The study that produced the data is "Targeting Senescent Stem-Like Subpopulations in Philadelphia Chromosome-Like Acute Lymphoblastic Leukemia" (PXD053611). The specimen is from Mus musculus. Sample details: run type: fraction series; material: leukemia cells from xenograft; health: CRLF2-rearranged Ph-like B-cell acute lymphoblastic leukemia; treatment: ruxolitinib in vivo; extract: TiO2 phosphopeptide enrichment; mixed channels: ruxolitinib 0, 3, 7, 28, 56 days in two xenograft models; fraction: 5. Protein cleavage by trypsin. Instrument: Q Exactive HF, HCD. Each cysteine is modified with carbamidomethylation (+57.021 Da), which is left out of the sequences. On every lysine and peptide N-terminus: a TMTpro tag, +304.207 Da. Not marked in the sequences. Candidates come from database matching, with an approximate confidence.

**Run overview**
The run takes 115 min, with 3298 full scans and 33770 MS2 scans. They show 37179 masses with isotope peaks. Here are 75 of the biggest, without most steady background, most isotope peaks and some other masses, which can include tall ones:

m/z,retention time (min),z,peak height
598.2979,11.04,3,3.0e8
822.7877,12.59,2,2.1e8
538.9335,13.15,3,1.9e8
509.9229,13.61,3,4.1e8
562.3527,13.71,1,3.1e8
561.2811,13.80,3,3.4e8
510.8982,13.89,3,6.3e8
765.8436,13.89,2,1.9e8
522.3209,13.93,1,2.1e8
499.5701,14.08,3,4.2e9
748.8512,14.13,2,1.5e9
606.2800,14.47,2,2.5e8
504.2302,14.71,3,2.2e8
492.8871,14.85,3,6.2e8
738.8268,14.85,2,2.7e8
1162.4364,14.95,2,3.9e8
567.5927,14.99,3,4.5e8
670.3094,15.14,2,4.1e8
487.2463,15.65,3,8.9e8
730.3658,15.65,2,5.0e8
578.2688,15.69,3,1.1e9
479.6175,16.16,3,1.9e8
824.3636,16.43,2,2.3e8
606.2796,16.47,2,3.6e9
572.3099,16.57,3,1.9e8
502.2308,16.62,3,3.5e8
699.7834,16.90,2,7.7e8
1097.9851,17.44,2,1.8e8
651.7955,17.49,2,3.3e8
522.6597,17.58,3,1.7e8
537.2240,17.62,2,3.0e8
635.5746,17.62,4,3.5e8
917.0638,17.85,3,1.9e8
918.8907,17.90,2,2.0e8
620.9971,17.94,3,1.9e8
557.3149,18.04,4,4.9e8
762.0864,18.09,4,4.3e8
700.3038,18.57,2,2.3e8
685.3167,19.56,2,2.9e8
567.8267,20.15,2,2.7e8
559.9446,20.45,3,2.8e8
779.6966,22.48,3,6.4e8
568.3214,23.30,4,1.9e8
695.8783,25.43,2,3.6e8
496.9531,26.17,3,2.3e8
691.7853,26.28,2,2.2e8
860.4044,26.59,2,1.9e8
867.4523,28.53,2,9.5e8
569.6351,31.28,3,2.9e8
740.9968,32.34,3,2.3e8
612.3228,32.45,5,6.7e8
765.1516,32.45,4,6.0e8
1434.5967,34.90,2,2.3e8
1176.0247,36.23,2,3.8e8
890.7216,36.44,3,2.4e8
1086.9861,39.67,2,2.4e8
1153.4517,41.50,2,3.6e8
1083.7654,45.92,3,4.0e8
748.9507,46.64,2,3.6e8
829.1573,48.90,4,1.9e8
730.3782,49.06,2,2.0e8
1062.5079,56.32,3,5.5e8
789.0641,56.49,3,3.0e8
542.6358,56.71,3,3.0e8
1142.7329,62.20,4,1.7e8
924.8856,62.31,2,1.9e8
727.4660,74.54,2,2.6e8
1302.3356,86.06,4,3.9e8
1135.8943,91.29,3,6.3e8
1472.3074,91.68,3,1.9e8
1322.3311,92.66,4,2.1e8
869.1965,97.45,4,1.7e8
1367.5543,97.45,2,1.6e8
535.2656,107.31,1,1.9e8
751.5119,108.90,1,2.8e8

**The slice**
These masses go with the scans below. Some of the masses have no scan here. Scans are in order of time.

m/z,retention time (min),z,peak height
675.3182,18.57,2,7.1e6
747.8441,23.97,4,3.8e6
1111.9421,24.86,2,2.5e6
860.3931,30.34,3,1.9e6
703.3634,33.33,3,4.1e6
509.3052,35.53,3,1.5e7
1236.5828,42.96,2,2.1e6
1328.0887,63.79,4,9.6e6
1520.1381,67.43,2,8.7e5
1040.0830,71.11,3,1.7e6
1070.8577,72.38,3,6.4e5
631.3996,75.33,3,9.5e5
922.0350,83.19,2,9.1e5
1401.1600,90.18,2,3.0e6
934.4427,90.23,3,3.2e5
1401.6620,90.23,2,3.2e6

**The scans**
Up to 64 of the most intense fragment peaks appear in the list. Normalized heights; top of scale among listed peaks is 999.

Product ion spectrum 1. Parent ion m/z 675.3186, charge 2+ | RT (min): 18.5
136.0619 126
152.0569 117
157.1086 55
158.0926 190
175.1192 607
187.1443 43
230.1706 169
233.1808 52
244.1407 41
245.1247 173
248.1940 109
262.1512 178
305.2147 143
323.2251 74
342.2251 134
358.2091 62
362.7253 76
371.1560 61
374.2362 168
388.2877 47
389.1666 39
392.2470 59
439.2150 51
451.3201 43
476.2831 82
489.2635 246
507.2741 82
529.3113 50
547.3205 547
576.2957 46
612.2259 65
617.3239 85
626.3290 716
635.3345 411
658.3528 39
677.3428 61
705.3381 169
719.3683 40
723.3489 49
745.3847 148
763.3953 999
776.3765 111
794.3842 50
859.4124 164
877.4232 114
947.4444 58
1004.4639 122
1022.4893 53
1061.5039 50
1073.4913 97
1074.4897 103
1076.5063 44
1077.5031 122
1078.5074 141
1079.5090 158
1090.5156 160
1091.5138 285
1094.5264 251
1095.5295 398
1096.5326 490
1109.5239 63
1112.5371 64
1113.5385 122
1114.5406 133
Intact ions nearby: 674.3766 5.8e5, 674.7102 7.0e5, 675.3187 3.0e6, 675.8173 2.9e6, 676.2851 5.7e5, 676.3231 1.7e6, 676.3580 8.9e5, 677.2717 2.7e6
Potential peptides:
#1 SDS[+79.9663]EATISR (strong)
#2 S[+79.9663]DSEATISR (very weak)
These differ only in where the modification sits.
Annotated peaks under the best match: {"precursor-H3PO4++": 626.3290, "y1": 175.1192, "y5": 547.3205, "b2-H2O": 489.2635, "y1-NH3": 158.0926, "y2": 262.1512, "y2-NH3": 245.1247, "b4-H3PO4": 705.3381, "y7-H3PO4": 745.3847, "tag ion": 305.2147, "b6-H3PO4": 877.4232, "b5-H3PO4": 776.3765, "y4": 476.2831, "b2": 507.2741, "y3-NH3": 358.2091, "b1": 392.2470, "y1-H2O": 157.1086, "y5-H2O": 529.3113, "b3-H3PO4": 576.2957, "y2-H2O": 244.1407, "y6-H2O": 658.3528}

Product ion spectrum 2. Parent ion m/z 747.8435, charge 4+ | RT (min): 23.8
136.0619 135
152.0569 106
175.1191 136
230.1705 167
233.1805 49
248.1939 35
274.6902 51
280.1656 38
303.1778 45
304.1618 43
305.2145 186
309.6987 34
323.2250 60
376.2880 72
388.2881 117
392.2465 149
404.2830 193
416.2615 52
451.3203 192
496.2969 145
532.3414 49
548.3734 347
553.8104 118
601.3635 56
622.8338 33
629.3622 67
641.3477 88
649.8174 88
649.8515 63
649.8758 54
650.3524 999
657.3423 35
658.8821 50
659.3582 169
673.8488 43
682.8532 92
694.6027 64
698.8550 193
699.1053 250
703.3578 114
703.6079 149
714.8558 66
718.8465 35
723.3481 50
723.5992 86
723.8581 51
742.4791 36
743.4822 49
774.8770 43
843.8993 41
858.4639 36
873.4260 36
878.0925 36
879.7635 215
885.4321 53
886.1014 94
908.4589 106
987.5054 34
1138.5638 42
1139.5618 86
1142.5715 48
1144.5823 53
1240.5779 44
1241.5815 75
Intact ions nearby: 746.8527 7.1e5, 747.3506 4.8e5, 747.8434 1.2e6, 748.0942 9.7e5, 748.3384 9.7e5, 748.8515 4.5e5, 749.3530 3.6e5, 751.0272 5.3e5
Potential peptides:
#1 VQS[+79.9663]QEETRS[+79.9663]DEEDRASEPK (weak)
#2 VQS[+79.9663]QEETRSDEEDRAS[+79.9663]EPK (weak)
These differ only in where the modification sits.
Annotated peaks under the best match: {"y2": 548.3734, "b1": 404.2830, "y1": 451.3203, "tag ion": 305.2145, "y6++": 496.2969, "y7++": 553.8104, "y9++": 682.8532, "precursor-H3PO4++++ isotope": 723.5992, "a1": 376.2880, "b3-H3PO4": 601.3635, "y2++": 274.6902, "precursor-H3PO4++++": 723.3481, "b2": 532.3414, "y9-H2O++": 673.8488, "y11-H3PO4++": 774.8770, "b5-H3PO4": 858.4639, "b6-H3PO4": 987.5054, "b8-H3PO4++": 622.8338}

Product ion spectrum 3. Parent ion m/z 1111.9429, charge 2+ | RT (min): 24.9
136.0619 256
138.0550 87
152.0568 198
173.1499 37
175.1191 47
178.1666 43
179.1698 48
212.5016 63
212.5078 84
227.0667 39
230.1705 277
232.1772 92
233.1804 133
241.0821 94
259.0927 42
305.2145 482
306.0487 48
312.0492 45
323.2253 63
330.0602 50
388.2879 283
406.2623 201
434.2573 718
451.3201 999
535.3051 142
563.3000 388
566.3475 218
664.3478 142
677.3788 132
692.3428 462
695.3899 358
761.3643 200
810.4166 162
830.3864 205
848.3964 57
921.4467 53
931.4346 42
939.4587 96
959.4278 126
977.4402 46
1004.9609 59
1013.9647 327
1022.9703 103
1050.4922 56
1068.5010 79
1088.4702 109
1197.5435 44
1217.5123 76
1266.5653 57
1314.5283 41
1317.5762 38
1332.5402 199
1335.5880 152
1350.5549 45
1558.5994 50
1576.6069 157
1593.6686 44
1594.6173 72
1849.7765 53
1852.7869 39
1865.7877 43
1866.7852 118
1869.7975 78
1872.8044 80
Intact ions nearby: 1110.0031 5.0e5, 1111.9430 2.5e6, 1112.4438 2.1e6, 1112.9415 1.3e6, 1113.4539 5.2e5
Potential peptides:
#1 EEES[+79.9663]S[+79.9663]EEEDEDK (very strong)
Annotated peaks: {"y1": 451.3201, "b1": 434.2573, "tag ion": 305.2145, "b3": 692.3428, "b2": 563.3000, "y3": 695.3899, "y2": 566.3475, "a1": 406.2623, "b4-H3PO4": 761.3643, "y4": 810.4166, "a3": 664.3478, "a2": 535.3051, "y3-H2O": 677.3788, "y5": 939.4587, "int EE-H2O": 241.0821, "y6": 1068.5010, "y8-H3PO4": 1266.5653, "y6-H2O": 1050.4922, "y5-H2O": 921.4467, "y7": 1197.5435, "int EE": 259.0927}

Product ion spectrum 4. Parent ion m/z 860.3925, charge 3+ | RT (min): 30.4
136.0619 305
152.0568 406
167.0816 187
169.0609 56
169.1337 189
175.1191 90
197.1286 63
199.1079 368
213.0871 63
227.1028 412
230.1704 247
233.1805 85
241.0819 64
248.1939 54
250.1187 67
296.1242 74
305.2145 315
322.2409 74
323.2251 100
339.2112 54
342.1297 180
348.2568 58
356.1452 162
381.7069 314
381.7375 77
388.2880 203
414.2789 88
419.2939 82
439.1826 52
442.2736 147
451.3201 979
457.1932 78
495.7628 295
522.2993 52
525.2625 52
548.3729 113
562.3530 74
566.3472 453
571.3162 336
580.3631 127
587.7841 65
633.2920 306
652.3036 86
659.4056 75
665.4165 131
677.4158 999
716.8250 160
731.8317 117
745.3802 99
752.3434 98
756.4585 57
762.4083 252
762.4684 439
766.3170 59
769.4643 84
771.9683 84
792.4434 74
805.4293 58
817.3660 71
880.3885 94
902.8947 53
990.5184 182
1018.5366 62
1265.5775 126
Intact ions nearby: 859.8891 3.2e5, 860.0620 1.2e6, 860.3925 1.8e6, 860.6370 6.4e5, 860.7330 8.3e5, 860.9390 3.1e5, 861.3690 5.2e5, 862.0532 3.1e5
Potential peptides:
#1 RGEDIDCDQS[+79.9663]PEDPEK via the M+1 peak (very strong)
Annotated peaks: {"y3": 677.4158, "y1": 451.3201, "tag ion": 305.2145, "b4++": 381.7069, "b8++": 633.2920, "b6++": 495.7628, "b4": 762.4083, "b6": 990.5184, "int PED": 342.1297, "y2": 580.3631, "b8": 1265.5775, "b10-H3PO4++": 731.8317, "b4-NH3": 745.3802, "y3-H2O": 659.4056, "y4": 792.4434, "y2-H2O": 562.3530, "y6": 1018.5366, "y3++": 339.2112, "int PEDP": 439.1826}

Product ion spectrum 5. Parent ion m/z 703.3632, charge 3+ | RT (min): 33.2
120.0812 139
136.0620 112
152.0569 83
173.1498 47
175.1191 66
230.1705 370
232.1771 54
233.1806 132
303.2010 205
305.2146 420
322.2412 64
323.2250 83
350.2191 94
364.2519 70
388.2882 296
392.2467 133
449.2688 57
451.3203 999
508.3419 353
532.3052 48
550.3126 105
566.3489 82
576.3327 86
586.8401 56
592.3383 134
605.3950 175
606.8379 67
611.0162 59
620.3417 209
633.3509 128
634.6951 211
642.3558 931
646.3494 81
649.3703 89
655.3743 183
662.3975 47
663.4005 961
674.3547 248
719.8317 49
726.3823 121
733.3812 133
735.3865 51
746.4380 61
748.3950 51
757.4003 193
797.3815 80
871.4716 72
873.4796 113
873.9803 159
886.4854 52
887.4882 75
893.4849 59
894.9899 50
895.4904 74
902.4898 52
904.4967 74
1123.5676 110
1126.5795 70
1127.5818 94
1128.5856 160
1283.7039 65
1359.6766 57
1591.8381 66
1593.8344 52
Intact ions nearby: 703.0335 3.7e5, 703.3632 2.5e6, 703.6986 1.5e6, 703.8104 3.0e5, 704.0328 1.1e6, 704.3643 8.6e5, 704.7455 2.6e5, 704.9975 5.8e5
Potential peptides:
#1 SGM[+15.9949]NSPLRTT[+79.9663]PDK (strong)
#2 SGM[+15.9949]NSPLRT[+79.9663]TPDK (very weak)
These differ only in where the modification sits.
Annotated peaks under the best match: {"y1": 451.3203, "y3": 663.4005, "tag ion": 305.2146, "b10-H3PO4++": 674.3547, "b1": 392.2467, "b5-CH4SO": 733.3812, "y2": 566.3489, "b4-CH4SO": 646.3494, "b5": 797.3815, "a1": 364.2519, "y4-H3PO4": 746.4380, "b2": 449.2688, "b3-CH4SO": 532.3052}

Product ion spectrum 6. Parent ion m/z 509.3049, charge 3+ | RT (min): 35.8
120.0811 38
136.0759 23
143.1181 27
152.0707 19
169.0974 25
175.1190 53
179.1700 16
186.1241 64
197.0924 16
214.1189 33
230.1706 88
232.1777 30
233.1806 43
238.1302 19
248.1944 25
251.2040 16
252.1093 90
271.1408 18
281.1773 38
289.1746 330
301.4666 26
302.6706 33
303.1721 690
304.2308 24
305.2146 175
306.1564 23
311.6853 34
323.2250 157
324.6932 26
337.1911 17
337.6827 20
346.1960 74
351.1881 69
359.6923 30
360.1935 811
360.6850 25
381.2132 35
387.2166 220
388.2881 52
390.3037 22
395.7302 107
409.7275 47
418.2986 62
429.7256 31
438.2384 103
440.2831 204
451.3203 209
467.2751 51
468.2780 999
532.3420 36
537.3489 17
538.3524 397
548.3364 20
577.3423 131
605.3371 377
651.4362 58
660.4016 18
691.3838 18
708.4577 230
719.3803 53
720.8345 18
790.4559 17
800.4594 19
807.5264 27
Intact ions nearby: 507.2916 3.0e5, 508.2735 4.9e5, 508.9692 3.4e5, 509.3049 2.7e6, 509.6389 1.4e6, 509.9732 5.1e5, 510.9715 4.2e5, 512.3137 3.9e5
Potential peptides:
#1 YHNVGLSK (very strong)
Annotated peaks: {"b1": 468.2780, "b3++": 360.1935, "b2++": 303.1721, "y2": 538.3524, "b2": 605.3371, "y4": 708.4577, "y1": 451.3203, "a1": 440.2831, "tag ion": 305.2146, "a2": 577.3423, "b5++": 438.2384, "int HN": 252.1093, "b3-H2O++": 351.1881, "int NV-CO": 186.1241, "y3": 651.4362, "b3": 719.3803, "b4++": 409.7275, "int NV": 214.1189, "b5-NH3++": 429.7256, "y5": 807.5264, "imm. Y": 136.0759, "a3": 691.3838, "int NVG": 271.1408}

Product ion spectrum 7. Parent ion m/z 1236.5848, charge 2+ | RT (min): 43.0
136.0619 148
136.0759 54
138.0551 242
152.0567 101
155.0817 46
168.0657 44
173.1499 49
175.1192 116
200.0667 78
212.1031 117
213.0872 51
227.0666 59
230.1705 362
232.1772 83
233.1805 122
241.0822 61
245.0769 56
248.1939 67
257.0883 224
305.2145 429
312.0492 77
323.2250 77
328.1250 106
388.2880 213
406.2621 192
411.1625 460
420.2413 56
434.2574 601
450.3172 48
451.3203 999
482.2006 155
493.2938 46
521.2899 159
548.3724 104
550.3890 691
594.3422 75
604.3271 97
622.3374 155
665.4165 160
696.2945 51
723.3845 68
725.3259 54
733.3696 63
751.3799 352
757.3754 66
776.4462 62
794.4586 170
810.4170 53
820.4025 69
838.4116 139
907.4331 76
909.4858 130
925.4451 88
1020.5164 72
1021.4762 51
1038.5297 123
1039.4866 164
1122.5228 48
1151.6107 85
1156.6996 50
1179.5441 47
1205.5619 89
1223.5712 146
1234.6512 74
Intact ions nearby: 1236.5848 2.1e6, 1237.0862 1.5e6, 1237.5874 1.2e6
Potential peptides:
#1 ESTESSNTT[+79.9663]IEDEDVK (moderate)
#2 ESTESSNT[+79.9663]TIEDEDVK (very weak)
These differ only in where the modification sits.
Annotated peaks under the best match: {"y1": 451.3203, "y2": 550.3890, "b1": 434.2574, "tag ion": 305.2145, "b4": 751.3799, "a1": 406.2621, "y4": 794.4586, "b7": 1039.4866, "y3": 665.4165, "b2": 521.2899, "b3": 622.3374, "b9-H3PO4": 1223.5712, "b5": 838.4116, "y5": 909.4858, "y6": 1038.5297, "b3-H2O": 604.3271, "b6": 925.4451, "y7": 1151.6107, "b6-H2O": 907.4331, "a3": 594.3422, "y8-H3PO4": 1234.6512, "y6-H2O": 1020.5164, "b5-H2O": 820.4025, "a4": 723.3845, "b4-H2O": 733.3696, "y4-H2O": 776.4462, "int ED-H2O": 227.0666, "int ED": 245.0769, "a5": 810.4170, "b7-H2O": 1021.4762, "b8-H2O": 1122.5228, "a2": 493.2938}

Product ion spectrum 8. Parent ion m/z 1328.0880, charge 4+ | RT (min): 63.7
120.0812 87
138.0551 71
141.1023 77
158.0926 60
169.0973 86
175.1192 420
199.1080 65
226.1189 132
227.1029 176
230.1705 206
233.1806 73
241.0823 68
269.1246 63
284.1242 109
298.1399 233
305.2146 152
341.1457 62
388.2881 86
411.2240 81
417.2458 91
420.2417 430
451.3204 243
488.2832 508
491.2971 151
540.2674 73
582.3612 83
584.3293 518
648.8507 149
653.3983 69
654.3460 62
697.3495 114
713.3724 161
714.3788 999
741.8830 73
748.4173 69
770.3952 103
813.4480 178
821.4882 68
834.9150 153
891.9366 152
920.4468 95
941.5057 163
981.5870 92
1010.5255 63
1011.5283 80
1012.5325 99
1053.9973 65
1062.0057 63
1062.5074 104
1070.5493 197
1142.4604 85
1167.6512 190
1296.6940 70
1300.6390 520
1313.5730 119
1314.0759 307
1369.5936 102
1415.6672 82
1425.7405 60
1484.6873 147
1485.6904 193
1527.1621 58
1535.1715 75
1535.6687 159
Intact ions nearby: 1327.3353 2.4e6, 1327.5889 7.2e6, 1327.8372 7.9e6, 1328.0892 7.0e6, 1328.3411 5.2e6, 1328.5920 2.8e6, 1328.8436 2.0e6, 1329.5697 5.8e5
Potential peptides:
#1 DKDEAEPDS[+79.9663]EEDQPSHEASVVSETMPGSEEDHEEDSNTK via the M+1 peak (very weak)
#2 DKDEAEPDSEEDQPS[+79.9663]HEASVVSETMPGSEEDHEEDSNTK via the M+1 peak (very weak)
#3 DKDEAEPDSEEDQPSHEASVVSETMPGSEEDHEEDSNT[+79.9663]K via the M+1 peak (very weak)
#4 DKDEAEPDSEEDQPSHEASVVSETMPGSEEDHEEDS[+79.9663]NTK via the M+1 peak (very weak)
These differ only in where the modification sits.
Annotated peaks under the best match: {"b5++": 584.3293, "b1": 420.2417, "b17++": 1314.0759, "y1": 451.3204, "int AEP": 298.1399, "b5": 1167.6512, "tag ion": 305.2146, "b6++": 648.8507, "b6": 1296.6940, "int KDEA": 748.4173, "int DQP": 341.1457, "b22-NH3++": 1527.1621}

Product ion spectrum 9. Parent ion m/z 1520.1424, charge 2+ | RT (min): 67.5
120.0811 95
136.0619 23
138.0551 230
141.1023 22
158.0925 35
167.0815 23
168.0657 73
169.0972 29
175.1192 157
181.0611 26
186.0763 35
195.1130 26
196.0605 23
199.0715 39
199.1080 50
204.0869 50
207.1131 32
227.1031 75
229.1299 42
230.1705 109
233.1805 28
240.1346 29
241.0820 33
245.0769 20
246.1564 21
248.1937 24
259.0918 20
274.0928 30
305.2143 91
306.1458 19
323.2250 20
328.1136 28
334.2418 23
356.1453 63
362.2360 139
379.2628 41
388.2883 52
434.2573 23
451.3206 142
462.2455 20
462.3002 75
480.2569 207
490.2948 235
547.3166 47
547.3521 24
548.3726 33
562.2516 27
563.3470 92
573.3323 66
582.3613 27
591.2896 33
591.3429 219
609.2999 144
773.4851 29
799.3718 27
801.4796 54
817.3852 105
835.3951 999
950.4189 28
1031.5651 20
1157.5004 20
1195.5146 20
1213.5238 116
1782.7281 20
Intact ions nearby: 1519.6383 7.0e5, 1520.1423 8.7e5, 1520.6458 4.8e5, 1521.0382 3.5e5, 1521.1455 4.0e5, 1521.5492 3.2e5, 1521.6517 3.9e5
Potential peptides:
#1 GQTPLTEGS[+79.9663]EDLDGHS[+79.9663]DPEESFAR via the M+1 peak (strong)
#2 GQTPLT[+79.9663]EGSEDLDGHS[+79.9663]DPEESFAR via the M+1 peak (very weak)
These differ only in where the modification sits.
Annotated peaks under the best match: {"y7": 835.3951, "b2": 490.2948, "b3": 591.3429, "y4": 480.2569, "y1": 175.1192, "y5": 609.2999, "b1": 362.2360, "y11-H3PO4": 1213.5238, "y7-H2O": 817.3852, "imm. F": 120.0811, "a3": 563.3470, "tag ion": 305.2143, "int PE": 227.1031, "a2": 462.3002, "b3-H2O": 573.3323, "int PEE": 356.1453, "b5": 801.4796, "int TP": 199.1080, "y2-NH3": 229.1299, "y1-NH3": 158.0925, "y5-H2O": 591.2896, "int EE-H2O": 241.0820, "a5": 773.4851, "y8": 950.4189, "a1": 334.2418, "y2": 246.1564, "y4-H2O": 462.2455, "int ED": 245.0769, "b7": 1031.5651, "int EE": 259.0918, "int SFA": 306.1458}

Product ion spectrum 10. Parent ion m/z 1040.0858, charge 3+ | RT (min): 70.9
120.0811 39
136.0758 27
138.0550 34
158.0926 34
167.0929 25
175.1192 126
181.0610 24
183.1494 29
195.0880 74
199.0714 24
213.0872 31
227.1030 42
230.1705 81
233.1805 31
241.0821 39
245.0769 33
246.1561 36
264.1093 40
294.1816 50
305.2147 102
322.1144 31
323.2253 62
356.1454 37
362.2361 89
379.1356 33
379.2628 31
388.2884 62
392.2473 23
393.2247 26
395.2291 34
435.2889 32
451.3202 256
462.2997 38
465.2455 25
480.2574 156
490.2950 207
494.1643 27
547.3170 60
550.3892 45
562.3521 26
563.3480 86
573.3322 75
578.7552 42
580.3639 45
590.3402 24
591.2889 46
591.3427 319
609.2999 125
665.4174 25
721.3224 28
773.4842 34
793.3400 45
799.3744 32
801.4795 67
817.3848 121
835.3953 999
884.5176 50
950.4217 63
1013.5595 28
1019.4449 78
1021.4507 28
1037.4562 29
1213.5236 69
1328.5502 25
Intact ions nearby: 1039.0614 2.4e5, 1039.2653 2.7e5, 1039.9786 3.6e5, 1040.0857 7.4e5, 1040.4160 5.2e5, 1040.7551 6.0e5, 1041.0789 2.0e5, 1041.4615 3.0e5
Potential peptides:
#1 GQTPLT[+79.9663]EGS[+79.9663]EDLDGHS[+79.9663]DPEESFAR (strong)
Annotated peaks: {"y7": 835.3953, "b3": 591.3427, "b2": 490.2950, "y4": 480.2574, "y1": 175.1192, "y5": 609.2999, "y7-H2O": 817.3848, "tag ion": 305.2147, "b1": 362.2361, "a3": 563.3480, "y9-H3PO4": 1019.4449, "b3-H2O": 573.3322, "int GH": 195.0880, "y11-H3PO4": 1213.5236, "b5": 801.4795, "y8": 950.4217, "b6-H3PO4": 884.5176, "y5-H2O": 591.2889, "y10-H3PO4++": 578.7552, "int PE": 227.1030, "imm. F": 120.0811, "a2": 462.2997, "int PEE": 356.1454, "y2": 246.1561, "a5": 773.4842, "y1-NH3": 158.0926, "int ED": 245.0769, "int DP": 213.0872, "y6-NH3": 721.3224, "b7-H3PO4": 1013.5595, "y3": 393.2247, "y12-H3PO4": 1328.5502, "int GH-CO": 167.0929}

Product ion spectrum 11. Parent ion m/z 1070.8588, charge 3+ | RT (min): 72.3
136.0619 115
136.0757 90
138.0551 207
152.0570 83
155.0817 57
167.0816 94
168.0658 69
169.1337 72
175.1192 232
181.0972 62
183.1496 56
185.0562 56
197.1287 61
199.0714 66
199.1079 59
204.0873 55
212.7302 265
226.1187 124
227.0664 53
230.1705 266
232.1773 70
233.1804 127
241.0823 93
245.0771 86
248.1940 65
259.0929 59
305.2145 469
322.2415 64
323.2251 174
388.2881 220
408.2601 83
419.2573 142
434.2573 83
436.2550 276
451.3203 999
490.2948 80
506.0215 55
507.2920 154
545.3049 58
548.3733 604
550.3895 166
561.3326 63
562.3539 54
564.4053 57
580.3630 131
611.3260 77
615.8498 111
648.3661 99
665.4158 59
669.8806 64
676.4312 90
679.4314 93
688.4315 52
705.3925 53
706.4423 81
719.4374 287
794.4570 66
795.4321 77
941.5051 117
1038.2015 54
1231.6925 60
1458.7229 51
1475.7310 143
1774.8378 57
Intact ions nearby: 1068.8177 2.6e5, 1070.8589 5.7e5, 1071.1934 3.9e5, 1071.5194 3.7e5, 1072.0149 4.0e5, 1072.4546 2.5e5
Potential peptides:
#1 NAASFPLRS[+79.9663]PQPVCS[+79.9663]PAGSDGTPK via the M+1 peak (weak)
#2 NAASFPLRS[+79.9663]PQPVCSPAGS[+79.9663]DGTPK via the M+1 peak (very weak)
These differ only in where the modification sits.
Annotated peaks under the best match: {"y1": 451.3203, "y2": 548.3733, "tag ion": 305.2145, "b1": 419.2573, "int PAG": 226.1187, "b9-H3PO4++": 615.8498, "b4": 648.3661, "y4": 706.4423, "b2": 490.2948, "b5": 795.4321, "b3": 561.3326, "y4-H2O": 688.4315}

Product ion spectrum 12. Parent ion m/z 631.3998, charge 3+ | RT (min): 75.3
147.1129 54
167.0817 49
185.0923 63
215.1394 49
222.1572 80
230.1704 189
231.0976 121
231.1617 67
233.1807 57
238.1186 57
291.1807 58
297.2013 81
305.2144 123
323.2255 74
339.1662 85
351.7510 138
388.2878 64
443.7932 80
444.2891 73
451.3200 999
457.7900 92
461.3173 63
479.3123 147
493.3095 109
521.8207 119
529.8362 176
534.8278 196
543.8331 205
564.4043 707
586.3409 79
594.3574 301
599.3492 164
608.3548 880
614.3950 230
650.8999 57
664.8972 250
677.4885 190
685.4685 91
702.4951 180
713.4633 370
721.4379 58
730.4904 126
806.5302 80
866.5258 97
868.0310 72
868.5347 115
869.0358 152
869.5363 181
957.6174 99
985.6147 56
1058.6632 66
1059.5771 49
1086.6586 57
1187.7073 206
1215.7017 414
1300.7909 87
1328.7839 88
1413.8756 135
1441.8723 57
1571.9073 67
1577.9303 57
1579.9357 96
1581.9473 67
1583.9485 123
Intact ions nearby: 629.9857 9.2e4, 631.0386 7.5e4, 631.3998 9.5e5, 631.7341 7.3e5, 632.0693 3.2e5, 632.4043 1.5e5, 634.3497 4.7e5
Potential peptides:
#1 RIGVPSATEIIK (very strong)
Annotated peaks: {"y1": 451.3200, "b9++": 608.3548, "y2": 564.4043, "b9": 1215.7017, "b4-NH3": 713.4633, "b10++": 664.8972, "b3-NH3": 614.3950, "a9": 1187.7073, "b8++": 543.8331, "b8-H2O++": 534.8278, "y3": 677.4885, "a4": 702.4951, "b9-H2O++": 599.3492, "y11-H2O": 1413.8756, "b4": 730.4904, "tag ion": 305.2144, "int TE": 231.0976, "b7++": 493.3095, "a7": 957.6174, "b6++": 457.7900, "b10": 1328.7839, "y10-H2O": 1300.7909, "y4": 806.5302, "b1++": 231.1617, "a8": 1058.6632, "int PS": 185.0923, "b1": 461.3173, "b11++": 721.4379, "b11": 1441.8723, "y10-H2O++": 650.8999, "b8": 1086.6586, "b7": 985.6147, "int PS-H2O": 167.0817}

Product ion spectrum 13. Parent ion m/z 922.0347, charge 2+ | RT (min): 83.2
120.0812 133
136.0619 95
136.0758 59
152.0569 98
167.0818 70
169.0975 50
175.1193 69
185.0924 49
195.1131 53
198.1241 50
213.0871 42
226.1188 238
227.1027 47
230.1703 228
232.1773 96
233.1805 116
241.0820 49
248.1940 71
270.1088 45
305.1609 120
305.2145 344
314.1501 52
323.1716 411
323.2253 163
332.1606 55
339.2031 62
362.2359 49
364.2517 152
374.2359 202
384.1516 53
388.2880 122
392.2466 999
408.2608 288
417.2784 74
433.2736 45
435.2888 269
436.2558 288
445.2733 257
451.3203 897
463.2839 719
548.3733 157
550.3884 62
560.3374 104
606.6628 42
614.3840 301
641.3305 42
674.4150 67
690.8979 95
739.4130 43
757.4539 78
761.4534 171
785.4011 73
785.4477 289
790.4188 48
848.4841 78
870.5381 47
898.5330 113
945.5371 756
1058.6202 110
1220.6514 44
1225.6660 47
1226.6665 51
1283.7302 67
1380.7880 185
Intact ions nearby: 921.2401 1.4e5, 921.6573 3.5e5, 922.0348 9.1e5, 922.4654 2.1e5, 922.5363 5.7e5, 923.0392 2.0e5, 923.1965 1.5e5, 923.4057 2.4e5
Potential peptides:
#1 SAPPQLPSFYK (very strong)
Annotated peaks: {"b1": 392.2466, "y1": 451.3203, "y5": 945.5371, "b2": 463.2839, "int PPQ": 323.1716, "tag ion": 305.2145, "y2": 614.3840, "b5": 785.4477, "int PPQL": 436.2558, "a2": 435.2888, "b2-H2O": 445.2733, "int PQ": 226.1188, "y9": 1380.7880, "y3": 761.4534, "a1": 364.2517, "imm. F": 120.0812, "b6": 898.5330, "y6": 1058.6202, "b3": 560.3374, "y9++": 690.8979, "a5": 757.4539, "y4": 848.4841, "int PS-H2O": 167.0818, "y8": 1283.7302, "int PQL": 339.2031, "imm. Y": 136.0758, "int PSF": 332.1606, "int PP": 195.1131, "int PSF-H2O": 314.1501, "int PQ-CO": 198.1241, "int AP": 169.0975, "int PS": 185.0924, "a6": 870.5381}

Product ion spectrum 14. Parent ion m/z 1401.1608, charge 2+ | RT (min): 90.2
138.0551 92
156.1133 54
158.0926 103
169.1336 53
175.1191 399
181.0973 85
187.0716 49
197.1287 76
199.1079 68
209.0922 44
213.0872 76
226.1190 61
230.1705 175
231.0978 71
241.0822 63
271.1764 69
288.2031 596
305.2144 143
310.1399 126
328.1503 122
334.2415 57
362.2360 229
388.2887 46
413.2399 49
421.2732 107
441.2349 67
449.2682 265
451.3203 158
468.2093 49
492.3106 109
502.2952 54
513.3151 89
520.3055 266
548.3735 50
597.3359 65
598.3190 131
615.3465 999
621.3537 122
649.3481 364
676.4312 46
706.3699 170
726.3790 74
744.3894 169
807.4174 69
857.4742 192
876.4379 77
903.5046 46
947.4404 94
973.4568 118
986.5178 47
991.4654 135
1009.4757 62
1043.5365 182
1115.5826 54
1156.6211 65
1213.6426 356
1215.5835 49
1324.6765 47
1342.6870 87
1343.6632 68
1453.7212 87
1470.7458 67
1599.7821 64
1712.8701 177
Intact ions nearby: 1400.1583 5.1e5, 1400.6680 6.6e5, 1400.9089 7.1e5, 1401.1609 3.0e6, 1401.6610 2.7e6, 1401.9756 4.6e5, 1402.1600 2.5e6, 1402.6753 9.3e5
Potential peptides:
#1 GSAEGTS[+79.9663]DLEQEGLGEIEPTEIR (very strong)
Annotated peaks: {"y5": 615.3465, "y2": 288.2031, "y1": 175.1191, "b4": 649.3481, "y11": 1213.6426, "b3": 520.3055, "b2": 449.2682, "b1": 362.2360, "y7": 857.4742, "y9": 1043.5365, "y15": 1712.8701, "b5": 706.3699, "y6": 744.3894, "tag ion": 305.2144, "b8-H3PO4": 991.4654, "y5-NH3": 598.3190, "int EPT-H2O": 310.1399, "a4": 621.3537, "int EPT": 328.1503, "a3": 492.3106, "a2": 421.2732, "y1-NH3": 158.0926, "y13-NH3": 1453.7212, "y12": 1342.6870, "int PT-H2O": 181.0973, "b7-H3PO4": 876.4379, "int TE-H2O": 213.0872, "y6-H2O": 726.3790, "int TE": 231.0978, "y2-NH3": 271.1764, "b6": 807.4174, "int PT": 199.1079, "y13": 1470.7458, "int IEPT": 441.2349, "y5-H2O": 597.3359, "y10": 1156.6211, "y14": 1599.7821, "a1": 334.2415, "b3-H2O": 502.2952, "int LGEI": 413.2399, "int EG": 187.0716, "y8": 986.5178, "y12-H2O": 1324.6765}

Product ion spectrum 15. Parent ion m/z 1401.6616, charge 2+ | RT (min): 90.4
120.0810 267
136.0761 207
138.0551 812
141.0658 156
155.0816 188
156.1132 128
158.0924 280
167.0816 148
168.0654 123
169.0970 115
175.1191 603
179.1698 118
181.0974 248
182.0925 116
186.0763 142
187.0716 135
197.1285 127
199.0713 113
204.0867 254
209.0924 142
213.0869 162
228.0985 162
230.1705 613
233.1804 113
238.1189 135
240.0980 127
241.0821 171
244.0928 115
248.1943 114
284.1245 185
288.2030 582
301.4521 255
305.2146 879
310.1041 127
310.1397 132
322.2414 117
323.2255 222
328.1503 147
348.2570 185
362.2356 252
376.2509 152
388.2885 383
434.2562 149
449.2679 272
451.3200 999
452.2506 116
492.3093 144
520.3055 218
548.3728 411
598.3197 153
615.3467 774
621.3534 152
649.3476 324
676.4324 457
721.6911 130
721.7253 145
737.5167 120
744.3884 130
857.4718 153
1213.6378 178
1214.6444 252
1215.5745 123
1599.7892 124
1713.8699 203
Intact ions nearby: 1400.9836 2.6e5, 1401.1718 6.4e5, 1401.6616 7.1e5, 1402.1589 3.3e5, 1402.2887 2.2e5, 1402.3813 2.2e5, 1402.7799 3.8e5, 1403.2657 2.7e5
Potential peptides:
#1 GSAEGTS[+79.9663]DLEQEGLGEIEPTEIR via the M+1 peak (moderate)
#2 GSAEGT[+79.9663]SDLEQEGLGEIEPTEIR via the M+1 peak (very weak)
These differ only in where the modification sits.
Annotated peaks under the best match: {"tag ion": 305.2146, "y5": 615.3467, "y1": 175.1191, "y2": 288.2030, "b4": 649.3476, "y1-NH3": 158.0924, "b2": 449.2679, "b1": 362.2356, "y11 isotope": 1214.6444, "b3": 520.3055, "y11": 1213.6378, "y5-NH3": 598.3197, "y7": 857.4718, "a4": 621.3534, "int EPT": 328.1503, "a3": 492.3093, "int EPT-H2O": 310.1397, "y6": 744.3884, "y14": 1599.7892}

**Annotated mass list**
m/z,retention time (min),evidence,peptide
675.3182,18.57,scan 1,SDS[+79.9663]EATISR (site uncertain)
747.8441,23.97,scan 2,VQS[+79.9663]QEETRS[+79.9663]DEEDRASEPK (site uncertain)
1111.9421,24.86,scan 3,EEES[+79.9663]S[+79.9663]EEEDEDK
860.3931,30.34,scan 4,RGEDIDCDQS[+79.9663]PEDPEK via the M+1 peak
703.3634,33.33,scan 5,SGM[+15.9949]NSPLRTT[+79.9663]PDK (site uncertain)
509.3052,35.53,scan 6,YHNVGLSK
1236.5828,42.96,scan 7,ESTESSNTT[+79.9663]IEDEDVK (site uncertain)
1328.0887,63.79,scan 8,DKDEAEPDS[+79.9663]EEDQPSHEASVVSETMPGSEEDHEEDSNTK via the M+1 peak (only a guess)
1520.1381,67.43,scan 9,GQTPLTEGS[+79.9663]EDLDGHS[+79.9663]DPEESFAR via the M+1 peak (site uncertain)
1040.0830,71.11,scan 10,GQTPLT[+79.9663]EGS[+79.9663]EDLDGHS[+79.9663]DPEESFAR
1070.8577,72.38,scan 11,NAASFPLRS[+79.9663]PQPVCS[+79.9663]PAGSDGTPK via the M+1 peak (uncertain)
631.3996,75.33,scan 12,RIGVPSATEIIK
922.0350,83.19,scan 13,SAPPQLPSFYK
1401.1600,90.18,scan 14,GSAEGTS[+79.9663]DLEQEGLGEIEPTEIR
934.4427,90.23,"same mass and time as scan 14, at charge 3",GSAEGTS[+79.9663]DLEQEGLGEIEPTEIR
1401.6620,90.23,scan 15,GSAEGTS[+79.9663]DLEQEGLGEIEPTEIR via the M+1 peak (site uncertain)